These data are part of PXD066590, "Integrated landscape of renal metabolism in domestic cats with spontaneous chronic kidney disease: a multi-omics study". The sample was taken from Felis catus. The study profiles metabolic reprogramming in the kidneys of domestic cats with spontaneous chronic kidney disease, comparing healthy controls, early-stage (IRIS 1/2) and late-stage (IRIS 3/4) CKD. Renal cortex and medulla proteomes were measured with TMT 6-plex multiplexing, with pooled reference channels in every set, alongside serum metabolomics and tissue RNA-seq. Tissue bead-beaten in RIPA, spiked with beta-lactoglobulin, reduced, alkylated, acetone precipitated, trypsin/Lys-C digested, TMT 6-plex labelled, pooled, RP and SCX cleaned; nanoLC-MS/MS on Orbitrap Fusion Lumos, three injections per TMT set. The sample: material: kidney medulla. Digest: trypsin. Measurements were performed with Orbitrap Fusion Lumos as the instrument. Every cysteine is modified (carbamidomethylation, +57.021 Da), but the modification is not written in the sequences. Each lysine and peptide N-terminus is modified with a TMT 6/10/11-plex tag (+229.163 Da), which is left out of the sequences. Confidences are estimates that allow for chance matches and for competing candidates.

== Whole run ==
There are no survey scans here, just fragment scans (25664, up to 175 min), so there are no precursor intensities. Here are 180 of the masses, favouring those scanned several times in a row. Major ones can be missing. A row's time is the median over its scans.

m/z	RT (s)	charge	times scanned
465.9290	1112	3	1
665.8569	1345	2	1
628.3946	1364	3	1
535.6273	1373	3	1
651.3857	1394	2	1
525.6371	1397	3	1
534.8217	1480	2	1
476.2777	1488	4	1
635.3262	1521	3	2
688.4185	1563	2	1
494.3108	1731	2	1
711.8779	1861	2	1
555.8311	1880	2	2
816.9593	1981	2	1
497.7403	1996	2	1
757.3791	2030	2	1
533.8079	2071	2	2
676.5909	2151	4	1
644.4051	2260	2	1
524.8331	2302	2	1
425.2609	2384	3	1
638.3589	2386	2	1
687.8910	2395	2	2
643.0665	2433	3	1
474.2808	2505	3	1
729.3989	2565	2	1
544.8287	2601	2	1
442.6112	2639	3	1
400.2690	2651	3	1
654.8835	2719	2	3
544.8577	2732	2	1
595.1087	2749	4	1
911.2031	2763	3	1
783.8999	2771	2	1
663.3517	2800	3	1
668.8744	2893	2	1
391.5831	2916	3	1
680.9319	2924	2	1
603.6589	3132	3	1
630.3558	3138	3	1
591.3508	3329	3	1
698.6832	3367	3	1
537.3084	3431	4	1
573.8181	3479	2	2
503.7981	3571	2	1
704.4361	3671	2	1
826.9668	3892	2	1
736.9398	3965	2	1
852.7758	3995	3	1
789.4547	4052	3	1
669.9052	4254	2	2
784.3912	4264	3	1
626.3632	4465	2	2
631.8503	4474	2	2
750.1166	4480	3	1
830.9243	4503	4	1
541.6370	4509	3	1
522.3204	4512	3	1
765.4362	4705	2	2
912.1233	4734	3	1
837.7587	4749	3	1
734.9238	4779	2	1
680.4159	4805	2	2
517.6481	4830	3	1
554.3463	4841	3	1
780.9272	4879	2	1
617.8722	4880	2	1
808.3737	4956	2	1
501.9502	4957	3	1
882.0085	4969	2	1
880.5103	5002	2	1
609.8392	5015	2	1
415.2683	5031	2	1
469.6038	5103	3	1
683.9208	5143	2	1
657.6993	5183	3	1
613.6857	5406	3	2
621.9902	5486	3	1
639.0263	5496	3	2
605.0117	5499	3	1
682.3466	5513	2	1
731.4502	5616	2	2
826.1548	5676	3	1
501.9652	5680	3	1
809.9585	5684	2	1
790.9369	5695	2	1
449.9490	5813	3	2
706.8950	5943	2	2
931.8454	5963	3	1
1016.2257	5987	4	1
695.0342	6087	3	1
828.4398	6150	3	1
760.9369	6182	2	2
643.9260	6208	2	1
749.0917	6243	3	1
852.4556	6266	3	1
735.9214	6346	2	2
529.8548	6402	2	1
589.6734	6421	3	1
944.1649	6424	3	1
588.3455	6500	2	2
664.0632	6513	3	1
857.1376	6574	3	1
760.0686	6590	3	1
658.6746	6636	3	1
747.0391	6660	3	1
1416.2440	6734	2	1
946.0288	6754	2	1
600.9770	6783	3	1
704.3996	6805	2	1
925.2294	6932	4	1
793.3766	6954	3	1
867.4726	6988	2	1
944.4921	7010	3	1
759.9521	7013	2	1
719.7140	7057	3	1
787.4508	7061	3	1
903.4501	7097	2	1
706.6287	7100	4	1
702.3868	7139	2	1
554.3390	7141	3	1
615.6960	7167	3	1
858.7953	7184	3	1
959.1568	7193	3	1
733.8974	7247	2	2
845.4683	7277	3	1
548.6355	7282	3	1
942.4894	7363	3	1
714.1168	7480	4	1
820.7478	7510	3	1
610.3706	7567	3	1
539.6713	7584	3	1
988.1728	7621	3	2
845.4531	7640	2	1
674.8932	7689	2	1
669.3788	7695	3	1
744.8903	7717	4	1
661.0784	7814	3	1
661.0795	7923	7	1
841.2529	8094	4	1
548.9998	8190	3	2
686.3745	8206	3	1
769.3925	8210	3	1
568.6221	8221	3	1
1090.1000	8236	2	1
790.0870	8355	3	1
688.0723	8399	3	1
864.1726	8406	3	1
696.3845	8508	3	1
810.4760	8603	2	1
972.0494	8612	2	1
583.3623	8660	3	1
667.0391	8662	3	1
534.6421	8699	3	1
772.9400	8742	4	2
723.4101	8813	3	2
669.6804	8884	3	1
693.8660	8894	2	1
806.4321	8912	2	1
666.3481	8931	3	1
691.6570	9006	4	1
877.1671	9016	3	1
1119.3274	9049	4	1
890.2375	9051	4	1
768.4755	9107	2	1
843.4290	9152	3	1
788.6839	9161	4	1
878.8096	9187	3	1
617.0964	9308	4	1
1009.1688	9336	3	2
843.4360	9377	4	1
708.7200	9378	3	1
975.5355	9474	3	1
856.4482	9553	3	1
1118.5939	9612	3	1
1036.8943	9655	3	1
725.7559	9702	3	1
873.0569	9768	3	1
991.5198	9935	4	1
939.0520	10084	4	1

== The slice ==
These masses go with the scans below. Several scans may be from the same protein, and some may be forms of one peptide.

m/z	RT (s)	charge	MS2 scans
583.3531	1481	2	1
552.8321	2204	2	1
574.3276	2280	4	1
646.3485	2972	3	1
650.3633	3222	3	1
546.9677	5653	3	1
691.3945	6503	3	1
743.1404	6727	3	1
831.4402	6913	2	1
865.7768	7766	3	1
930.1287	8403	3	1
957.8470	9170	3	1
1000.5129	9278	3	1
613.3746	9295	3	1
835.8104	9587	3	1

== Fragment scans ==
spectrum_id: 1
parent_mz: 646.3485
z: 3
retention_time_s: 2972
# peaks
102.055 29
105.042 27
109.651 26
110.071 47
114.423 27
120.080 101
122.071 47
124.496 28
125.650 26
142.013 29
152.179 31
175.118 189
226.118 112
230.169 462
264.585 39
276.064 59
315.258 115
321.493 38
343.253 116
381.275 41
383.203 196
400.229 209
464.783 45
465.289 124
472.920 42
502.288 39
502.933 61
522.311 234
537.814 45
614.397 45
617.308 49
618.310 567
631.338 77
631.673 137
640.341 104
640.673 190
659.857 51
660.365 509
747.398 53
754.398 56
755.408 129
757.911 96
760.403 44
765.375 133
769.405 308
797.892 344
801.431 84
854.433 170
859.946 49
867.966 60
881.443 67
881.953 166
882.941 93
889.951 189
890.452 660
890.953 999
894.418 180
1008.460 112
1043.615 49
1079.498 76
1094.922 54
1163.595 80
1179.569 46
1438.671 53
Top hit: ICDFENATKPQR (confidence 0.99)
Peak assignments:
618.310  b3
660.365  y9^2
230.169  intact tag
797.892  y11^2
769.405  b9^2
522.311  y7^2
400.229  y3
383.203  y3-NH3
640.673  precursor-NH3^3
175.118  y1
894.418  b5
881.953  b11^2
765.375  b4
465.289  y6^2
343.253  b1
315.258  a1
1008.460  b6
226.118  internal-PQ
640.341  precursor-H2O^3
120.080  F immonium
1079.498  b7
276.064  internal-CD
1043.615  y7
760.403  b9-H2O^2
102.055  E immonium

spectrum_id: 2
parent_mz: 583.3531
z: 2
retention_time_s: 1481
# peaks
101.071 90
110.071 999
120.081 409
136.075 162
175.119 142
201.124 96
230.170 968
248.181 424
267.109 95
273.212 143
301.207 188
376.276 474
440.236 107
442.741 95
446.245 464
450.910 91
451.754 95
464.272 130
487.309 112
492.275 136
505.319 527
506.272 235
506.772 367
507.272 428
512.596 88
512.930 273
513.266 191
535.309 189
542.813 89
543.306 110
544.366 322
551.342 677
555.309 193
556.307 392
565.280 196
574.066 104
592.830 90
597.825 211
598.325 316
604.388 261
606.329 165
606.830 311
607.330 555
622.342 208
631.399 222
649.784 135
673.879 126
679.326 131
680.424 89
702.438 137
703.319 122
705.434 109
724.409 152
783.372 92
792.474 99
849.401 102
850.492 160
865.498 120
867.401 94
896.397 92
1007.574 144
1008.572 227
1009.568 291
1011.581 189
Top hit: AYASPAK (confidence 0.98)
Peak assignments:
230.170  intact tag
376.276  y1
544.366  y3
631.399  y4
622.342  b4
535.309  b3
301.207  b1
136.075  Y immonium
273.212  a1
702.438  y5
464.272  b2
865.498  y6

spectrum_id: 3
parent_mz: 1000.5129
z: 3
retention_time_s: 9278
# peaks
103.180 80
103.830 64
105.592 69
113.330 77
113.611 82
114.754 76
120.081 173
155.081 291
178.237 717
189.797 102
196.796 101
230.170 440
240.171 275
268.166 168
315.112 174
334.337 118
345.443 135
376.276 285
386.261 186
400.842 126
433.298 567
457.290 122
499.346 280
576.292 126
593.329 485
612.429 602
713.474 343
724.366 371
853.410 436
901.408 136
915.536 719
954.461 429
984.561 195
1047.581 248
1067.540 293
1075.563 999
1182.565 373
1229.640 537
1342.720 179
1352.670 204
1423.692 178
Top hit: GVILTSDCPGIFSAGLDLTEMCGK (confidence 0.99)
Peak assignments:
1075.563  b8
915.536  b7
612.429  b4
433.298  y2
1229.640  b10
593.329  y3
230.170  intact tag
853.410  y5
954.461  y6
1182.565  y8
724.366  y4
713.474  b5
1067.540  y7
155.081  internal-PG
376.276  y1
499.346  b3
1352.670  y10
386.261  b2
1342.720  b11
1423.692  y11
315.112  internal-CPG
120.081  F immonium
268.166  internal-PGI

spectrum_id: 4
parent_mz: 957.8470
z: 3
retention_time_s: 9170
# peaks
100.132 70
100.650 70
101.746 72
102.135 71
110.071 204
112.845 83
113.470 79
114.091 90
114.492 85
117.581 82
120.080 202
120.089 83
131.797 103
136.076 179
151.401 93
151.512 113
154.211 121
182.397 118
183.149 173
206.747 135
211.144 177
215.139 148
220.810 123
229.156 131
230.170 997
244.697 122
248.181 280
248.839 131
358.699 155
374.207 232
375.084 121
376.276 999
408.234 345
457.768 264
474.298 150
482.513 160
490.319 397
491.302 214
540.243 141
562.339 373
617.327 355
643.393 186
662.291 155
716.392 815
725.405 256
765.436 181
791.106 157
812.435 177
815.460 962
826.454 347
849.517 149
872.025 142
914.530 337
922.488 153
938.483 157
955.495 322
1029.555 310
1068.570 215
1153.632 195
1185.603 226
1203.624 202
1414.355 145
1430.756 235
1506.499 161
Top hit: GGSWVVVDSSINPLYIETYADK (confidence 0.99)
Peak assignments:
376.276  y1
230.170  intact tag
815.460  b6
716.392  b5
562.339  y3
617.327  b4
826.454  y5
914.530  b7
955.495  y6
1029.555  b8
725.405  y4
1430.756  b12
374.207  internal-PLY
1185.603  b10-H2O
1068.570  y7
491.302  y2
1203.624  b10
136.076  Y immonium
211.144  internal-PL
183.149  internal-PL-CO

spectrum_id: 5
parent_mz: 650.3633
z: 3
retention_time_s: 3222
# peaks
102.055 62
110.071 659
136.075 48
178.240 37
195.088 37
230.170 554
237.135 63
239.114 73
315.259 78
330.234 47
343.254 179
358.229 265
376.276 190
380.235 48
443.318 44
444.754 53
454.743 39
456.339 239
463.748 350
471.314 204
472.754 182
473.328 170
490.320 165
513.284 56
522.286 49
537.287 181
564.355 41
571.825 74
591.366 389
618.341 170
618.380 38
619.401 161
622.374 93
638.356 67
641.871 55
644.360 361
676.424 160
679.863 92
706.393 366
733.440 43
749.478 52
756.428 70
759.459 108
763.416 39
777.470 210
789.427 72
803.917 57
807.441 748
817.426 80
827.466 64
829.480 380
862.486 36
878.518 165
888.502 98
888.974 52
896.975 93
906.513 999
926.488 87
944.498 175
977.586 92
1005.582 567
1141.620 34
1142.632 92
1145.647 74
Top hit: LLYGTEVHTDTNK (confidence 0.99)
Peak assignments:
906.513  b6
807.441  y5
110.071  H immonium
1005.582  b7
230.170  intact tag
591.366  y3
706.393  y4
644.360  precursor-H2O^3
463.748  y6-H2O^2
456.339  b2
777.470  b5
376.276  y1
472.754  y6^2
343.254  b1
944.498  y6
878.518  a6
490.320  y2
619.401  b3
676.424  b4
759.459  b5-H2O
888.502  b6-H2O
679.863  b10^2
977.586  a7
1142.632  b8
926.488  y6-H2O
315.259  a1
571.825  b8^2
239.114  internal-HT
789.427  y5-H2O
237.135  internal-VH
102.055  E immonium
803.917  y12^2
513.284  y7-H2O^2
749.478  a5
522.286  y7^2
136.075  Y immonium

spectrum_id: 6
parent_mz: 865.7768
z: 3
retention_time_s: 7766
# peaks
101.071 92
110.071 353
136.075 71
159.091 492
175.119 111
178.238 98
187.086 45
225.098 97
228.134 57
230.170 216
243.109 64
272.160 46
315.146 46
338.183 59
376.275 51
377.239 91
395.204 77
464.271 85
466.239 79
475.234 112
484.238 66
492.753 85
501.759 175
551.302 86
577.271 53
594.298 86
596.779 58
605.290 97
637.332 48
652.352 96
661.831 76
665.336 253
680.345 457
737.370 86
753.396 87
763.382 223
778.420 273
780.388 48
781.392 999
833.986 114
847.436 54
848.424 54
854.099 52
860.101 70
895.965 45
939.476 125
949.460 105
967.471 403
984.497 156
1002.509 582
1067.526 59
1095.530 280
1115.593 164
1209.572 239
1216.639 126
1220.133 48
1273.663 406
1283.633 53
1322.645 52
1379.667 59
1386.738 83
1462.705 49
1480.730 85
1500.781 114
Top hit: FSSETWQNLGTLHSLAQAGYR (confidence 0.99)
Peak assignments:
781.392  b5
1002.509  y9
159.091  W immonium
680.345  b4
1273.663  y12
967.471  b6
110.071  H immonium
1095.530  b7
778.420  y7
665.336  y6
1209.572  b8
763.382  b5-H2O
230.170  intact tag
501.759  y9^2
1115.593  y10
984.497  y9-H2O
1216.639  y11
939.476  a6
1500.781  y14
175.119  y1
949.460  b6-H2O
225.098  internal-HS
652.352  a4
101.071  Q immonium
377.239  b1
753.396  a5
551.302  b3
594.298  y5
464.271  b2
492.753  y9-H2O^2
1480.730  b11
1386.738  y13
466.239  y4
395.204  y3
136.075  Y immonium
860.101  precursor-NH3^3
243.109  internal-QN
1379.667  b10
338.183  y2
228.134  internal-NL
847.436  y8-H2O
848.424  y8-NH3
577.271  y5-NH3
1322.645  b9
1462.705  b11-H2O
637.332  y12^2
315.146  internal-WQ
272.160  internal-LGT

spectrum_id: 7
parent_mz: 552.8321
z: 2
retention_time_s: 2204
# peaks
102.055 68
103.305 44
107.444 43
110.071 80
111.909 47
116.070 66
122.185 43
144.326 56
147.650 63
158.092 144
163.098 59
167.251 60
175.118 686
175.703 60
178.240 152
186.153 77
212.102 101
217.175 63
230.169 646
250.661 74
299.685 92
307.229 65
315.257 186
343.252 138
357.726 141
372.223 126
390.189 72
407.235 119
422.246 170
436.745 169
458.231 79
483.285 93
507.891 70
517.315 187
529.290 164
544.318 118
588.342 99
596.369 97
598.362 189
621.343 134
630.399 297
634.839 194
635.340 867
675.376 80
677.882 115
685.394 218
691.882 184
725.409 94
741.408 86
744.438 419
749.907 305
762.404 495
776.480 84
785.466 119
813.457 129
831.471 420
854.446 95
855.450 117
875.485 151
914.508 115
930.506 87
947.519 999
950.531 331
Top hit: ISSLNSVR (confidence 0.99)
Peak assignments:
175.118  y1
230.169  intact tag
762.404  y7
831.471  b6
744.438  b5
630.399  b4
517.315  b3
315.257  a1
158.092  y1-NH3
343.252  b1
813.457  b6-H2O
544.318  precursor-NH3^2
588.342  y5
675.376  y6
458.231  y4-NH3

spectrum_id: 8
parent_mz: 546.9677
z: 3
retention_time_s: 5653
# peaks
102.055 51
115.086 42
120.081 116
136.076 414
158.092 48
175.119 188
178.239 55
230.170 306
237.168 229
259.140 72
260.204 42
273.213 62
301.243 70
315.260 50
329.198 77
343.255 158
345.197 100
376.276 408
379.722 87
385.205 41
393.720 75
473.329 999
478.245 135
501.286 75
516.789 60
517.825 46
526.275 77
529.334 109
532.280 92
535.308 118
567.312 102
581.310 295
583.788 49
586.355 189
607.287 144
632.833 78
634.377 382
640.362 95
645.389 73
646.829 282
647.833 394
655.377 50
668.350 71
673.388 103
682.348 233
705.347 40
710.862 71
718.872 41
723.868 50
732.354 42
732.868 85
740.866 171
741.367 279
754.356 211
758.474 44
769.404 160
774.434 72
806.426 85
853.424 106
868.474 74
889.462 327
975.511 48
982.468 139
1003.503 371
Top hit: LWGSTDNYPK (confidence 0.99)
Peak assignments:
473.329  y2
136.076  Y immonium
376.276  y1
1003.503  b7
889.462  b6
230.170  intact tag
237.168  y2^2
586.355  b3
343.255  b1
529.334  b2
673.388  b4
645.389  a4
774.434  b5
315.260  a1
655.377  b4-H2O
975.511  a7

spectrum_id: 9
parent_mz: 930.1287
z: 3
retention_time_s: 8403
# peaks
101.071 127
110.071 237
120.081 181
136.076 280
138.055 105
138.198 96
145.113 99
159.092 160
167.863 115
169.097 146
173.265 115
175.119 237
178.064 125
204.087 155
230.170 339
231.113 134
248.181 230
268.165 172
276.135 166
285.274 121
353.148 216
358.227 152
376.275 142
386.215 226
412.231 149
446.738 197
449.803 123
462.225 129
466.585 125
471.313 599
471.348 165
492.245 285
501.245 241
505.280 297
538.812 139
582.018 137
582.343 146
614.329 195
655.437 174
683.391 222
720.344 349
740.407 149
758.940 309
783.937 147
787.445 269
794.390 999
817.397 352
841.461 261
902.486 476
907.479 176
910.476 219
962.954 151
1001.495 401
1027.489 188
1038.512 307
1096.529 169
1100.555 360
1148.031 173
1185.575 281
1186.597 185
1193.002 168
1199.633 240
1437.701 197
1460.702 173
Top hit: QLPDGTCVVEFQFMLPSSHPNR (confidence 0.99)
Peak assignments:
794.390  y7
471.313  b2
1001.495  b7
1100.555  b8
230.170  intact tag
1038.512  y9
1185.575  y10
841.461  b6
1199.633  b9
175.119  y1
110.071  H immonium
386.215  y3
683.391  b4
120.081  F immonium
907.479  y8
1460.702  y12
358.227  b1
740.407  b5
101.071  Q immonium

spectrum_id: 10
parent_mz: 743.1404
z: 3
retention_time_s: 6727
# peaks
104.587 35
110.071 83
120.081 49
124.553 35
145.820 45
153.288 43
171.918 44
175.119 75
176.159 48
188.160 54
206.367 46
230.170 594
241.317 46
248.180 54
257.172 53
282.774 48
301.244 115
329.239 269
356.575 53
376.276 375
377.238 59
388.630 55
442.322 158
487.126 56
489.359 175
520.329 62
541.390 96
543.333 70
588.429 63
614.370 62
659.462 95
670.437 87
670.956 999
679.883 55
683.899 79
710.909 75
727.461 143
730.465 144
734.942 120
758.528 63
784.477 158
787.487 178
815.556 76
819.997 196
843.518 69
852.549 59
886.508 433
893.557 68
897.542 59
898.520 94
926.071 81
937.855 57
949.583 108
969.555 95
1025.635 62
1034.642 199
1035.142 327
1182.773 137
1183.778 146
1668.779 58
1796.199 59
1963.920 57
Top hit: VLVETDPAKGVAVIK at M+1 (confidence 0.99)
Peak assignments:
670.956  y9^2
230.170  intact tag
886.508  b6
376.276  y1
329.239  b1
819.997  b12^2
489.359  y2
442.322  b2
784.477  b11^2
734.942  b10^2
301.244  a1
949.583  y14^2
541.390  b3
659.462  y4
670.437  b4
926.071  b14^2
815.556  y6
843.518  y12^2
588.429  y3
758.528  y5

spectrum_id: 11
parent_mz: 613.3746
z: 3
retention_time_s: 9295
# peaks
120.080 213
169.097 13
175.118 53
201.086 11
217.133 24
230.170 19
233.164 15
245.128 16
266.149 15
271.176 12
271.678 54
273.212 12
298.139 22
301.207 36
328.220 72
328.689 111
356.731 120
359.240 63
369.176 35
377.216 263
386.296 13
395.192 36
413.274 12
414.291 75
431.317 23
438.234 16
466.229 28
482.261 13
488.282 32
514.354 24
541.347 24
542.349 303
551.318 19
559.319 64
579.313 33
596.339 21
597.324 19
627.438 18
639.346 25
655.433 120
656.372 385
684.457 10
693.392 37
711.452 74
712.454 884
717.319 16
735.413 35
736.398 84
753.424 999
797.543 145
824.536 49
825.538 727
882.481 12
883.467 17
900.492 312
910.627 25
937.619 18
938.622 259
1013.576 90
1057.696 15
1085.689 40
Top hit: ALQLGLLFPPAEALR (confidence 0.99)
Peak assignments:
753.424  y7
712.454  b5
825.538  b6
656.372  y6
900.492  y8
542.349  b3
377.216  y7^2
938.622  b7
120.080  F immonium
797.543  a6
655.433  b4
328.689  y6^2
1013.576  y9
736.398  y7-NH3
414.291  b2
559.319  y5
359.240  y3
175.118  y1
1085.689  b8
395.192  internal-PPAE
301.207  b1
735.413  y7-H2O
369.176  internal-PAEA
579.313  internal-PPAEAL
488.282  y4
466.229  internal-PPAEA
639.346  y6-NH3
910.627  a7
217.133  internal-FP-CO
514.354  a3
298.139  internal-PAE
230.170  intact tag
627.438  a4
883.467  y8-NH3
245.128  internal-FP
1057.696  a8
266.149  internal-PPA
169.097  internal-PA
386.296  a2
482.261  internal-PAEAL
882.481  y8-H2O
273.212  a1
271.176  y2-NH3
201.086  internal-AE
684.457  a5

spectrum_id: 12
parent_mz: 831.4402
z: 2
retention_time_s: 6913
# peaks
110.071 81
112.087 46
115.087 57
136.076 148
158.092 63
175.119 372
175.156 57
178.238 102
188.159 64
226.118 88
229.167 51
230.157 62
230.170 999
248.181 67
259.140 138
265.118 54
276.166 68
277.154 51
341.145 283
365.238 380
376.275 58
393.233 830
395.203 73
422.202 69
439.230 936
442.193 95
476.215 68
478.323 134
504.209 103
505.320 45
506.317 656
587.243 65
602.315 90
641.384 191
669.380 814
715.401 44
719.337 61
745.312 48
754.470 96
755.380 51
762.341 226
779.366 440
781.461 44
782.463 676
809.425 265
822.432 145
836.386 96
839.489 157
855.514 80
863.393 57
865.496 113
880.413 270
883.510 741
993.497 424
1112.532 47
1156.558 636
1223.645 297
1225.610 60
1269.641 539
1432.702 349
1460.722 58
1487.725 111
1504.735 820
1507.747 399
Top hit: YLYLTPQDYTR (confidence 0.99)
Peak assignments:
230.170  intact tag
439.230  y3
393.233  b1
669.380  b3
883.510  b5
782.463  b4
506.317  b2
1156.558  y9
1269.641  y10
779.366  y6
993.497  y8
365.238  a1
175.119  y1
1223.645  b8
341.145  internal-PQD
880.413  y7
762.341  y6-NH3
641.384  a3
136.076  Y immonium
822.432  precursor-H2O^2
259.140  y2-NH3
478.323  a2
865.496  b5-H2O
504.209  internal-PQDY
754.470  a4
442.193  internal-TPQD
226.118  internal-PQ
855.514  a5
422.202  y3-NH3
276.166  y2
158.092  y1-NH3
863.393  y7-NH3
265.118  internal-YT
277.154  internal-LY
112.087  R-NH3 immonium

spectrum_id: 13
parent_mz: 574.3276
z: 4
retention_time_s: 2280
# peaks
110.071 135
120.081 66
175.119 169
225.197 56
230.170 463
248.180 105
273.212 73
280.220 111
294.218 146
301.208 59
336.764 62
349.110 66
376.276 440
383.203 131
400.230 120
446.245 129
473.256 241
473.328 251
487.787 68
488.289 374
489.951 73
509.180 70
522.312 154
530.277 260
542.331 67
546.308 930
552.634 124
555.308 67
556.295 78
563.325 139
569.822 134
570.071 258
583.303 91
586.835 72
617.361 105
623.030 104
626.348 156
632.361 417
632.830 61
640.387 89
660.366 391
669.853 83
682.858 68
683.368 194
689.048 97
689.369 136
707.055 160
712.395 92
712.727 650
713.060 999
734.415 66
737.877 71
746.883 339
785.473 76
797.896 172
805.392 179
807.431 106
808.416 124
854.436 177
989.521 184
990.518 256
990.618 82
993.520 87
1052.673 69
Relative to scan 1, the neutral mass is about 357.26 Da heavier. Recurring here: that scan's y1, y3, y7^2, y9^2 and y11^2.
Top hit: KICDFENATKPQR (confidence 0.99)
Peak assignments:
230.170  intact tag
632.361  b10^3
660.366  y9^2
488.289  b4^2
570.071  precursor-NH3^4
683.368  b7^2
854.436  y12^2
797.896  y11^2
175.119  y1
626.348  b6^2
522.312  y7^2
294.218  b1^2
569.822  precursor-H2O^4
383.203  y3-NH3
400.230  y3
586.835  y8^2
120.081  F immonium

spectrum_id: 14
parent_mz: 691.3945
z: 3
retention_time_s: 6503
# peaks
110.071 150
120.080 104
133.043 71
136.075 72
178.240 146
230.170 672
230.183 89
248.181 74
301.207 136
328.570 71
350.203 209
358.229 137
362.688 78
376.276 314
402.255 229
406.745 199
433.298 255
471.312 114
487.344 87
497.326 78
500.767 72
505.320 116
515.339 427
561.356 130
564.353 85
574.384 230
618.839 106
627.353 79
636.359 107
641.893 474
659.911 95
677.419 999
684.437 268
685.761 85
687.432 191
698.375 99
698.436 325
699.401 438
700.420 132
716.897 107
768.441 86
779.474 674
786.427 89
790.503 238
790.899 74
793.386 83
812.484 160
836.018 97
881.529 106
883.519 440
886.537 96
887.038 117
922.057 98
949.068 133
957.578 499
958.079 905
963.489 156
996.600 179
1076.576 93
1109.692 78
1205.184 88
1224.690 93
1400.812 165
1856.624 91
Top hit: QLNNLALLCQNQGK (confidence 0.99)
Peak assignments:
230.170  intact tag
883.519  b6
699.401  b4
376.276  y1
433.298  y2
996.600  b7
812.484  b5
963.489  y6
358.229  b1
561.356  y3
471.312  b2
1076.576  y7
786.427  y5-NH3
1109.692  b8
133.043  C(cam) immonium

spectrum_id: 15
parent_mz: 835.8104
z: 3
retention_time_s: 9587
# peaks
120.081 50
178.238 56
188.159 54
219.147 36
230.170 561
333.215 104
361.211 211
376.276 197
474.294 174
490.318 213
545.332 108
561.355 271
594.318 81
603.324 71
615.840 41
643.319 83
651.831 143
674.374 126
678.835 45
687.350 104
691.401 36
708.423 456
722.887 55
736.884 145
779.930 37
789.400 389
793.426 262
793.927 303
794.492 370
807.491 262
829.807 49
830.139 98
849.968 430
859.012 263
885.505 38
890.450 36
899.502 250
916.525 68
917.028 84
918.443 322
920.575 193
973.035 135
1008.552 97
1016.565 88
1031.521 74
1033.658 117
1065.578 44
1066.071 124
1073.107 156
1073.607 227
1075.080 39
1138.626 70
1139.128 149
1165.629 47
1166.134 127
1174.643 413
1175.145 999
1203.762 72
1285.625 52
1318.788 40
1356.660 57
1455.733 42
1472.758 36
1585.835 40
Top hit: MLAEDELRDAVLLVFANK (confidence 0.99)
Peak assignments:
230.170  intact tag
708.423  y4
849.968  b13^2
789.400  b5
794.492  y12^2
918.443  b6
793.927  b12^2 isotope
561.355  y3
859.012  y13^2
793.426  b12^2
807.491  y5
899.502  b14^2
1073.607  y17^2 isotope
490.318  y2
361.211  b1
376.276  y1
920.575  y6
474.294  b2
1073.107  y17^2
736.884  b11^2
651.831  b9^2
973.035  b15^2
674.374  b4
1033.658  y7
545.332  b3
333.215  a1
687.350  b10^2
830.139  precursor-NH3^3
1008.552  b16^2
1016.565  y16^2
917.028  y14^2 isotope
643.319  b9-NH3^2
594.318  b8^2
1031.521  b7
1203.762  y9
916.525  y14^2
1356.660  b10-NH3
1285.625  b9-NH3
120.081  F immonium
829.807  precursor-H2O^3
678.835  b10-NH3^2
1065.578  b17^2
1455.733  b11-NH3
1585.835  b12
1318.788  y10
1472.758  b11
691.401  y4-NH3
890.450  a6

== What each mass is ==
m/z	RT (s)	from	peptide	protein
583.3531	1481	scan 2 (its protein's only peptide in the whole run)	AYASPAK	GATD1 (rests on one peptide)
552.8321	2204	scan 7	ISSLNSVR	ACACB
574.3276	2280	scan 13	KICDFENATKPQR	HSD17B4
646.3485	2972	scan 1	ICDFENATKPQR	HSD17B4
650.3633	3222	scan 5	LLYGTEVHTDTNK	CLIC1
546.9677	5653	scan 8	LWGSTDNYPK	ACACB
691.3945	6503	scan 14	QLNNLALLCQNQGK	KLC4
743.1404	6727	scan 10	VLVETDPAKGVAVIK at M+1	ECI1
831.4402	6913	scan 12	YLYLTPQDYTR	ACACB
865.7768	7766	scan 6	FSSETWQNLGTLHSLAQAGYR	ABHD14B
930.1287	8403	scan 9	QLPDGTCVVEFQFMLPSSHPNR	ACACB
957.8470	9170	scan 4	GGSWVVVDSSINPLYIETYADK	ACACB
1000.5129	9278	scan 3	GVILTSDCPGIFSAGLDLTEMCGK	ECI1
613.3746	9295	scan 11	ALQLGLLFPPAEALR	ECI1
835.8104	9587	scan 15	MLAEDELRDAVLLVFANK	ARF3

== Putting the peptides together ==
- Scans 1 and 13: 2 peptides of Hydroxysteroid 17-beta dehydrogenase 4 (HSD17B4, A0ABI7YJV5). These scans cover residues 276-288 of its 737 residues.
- Scans 3, 10 and 11: 3 peptides of Enoyl-CoA delta isomerase 1 (ECI1, A0ABI7WFY7). These scans cover residues 177-191, 223-246 and 335-349 of its 432 residues.
- Scans 4, 7, 8, 9 and 12: 5 peptides of acetyl-CoA carboxylase (ACACB, A0ABI8AE72). These scans cover residues 1311-1332, 1729-1738, 1859-1877 and 2199-2220 of its 2456 residues.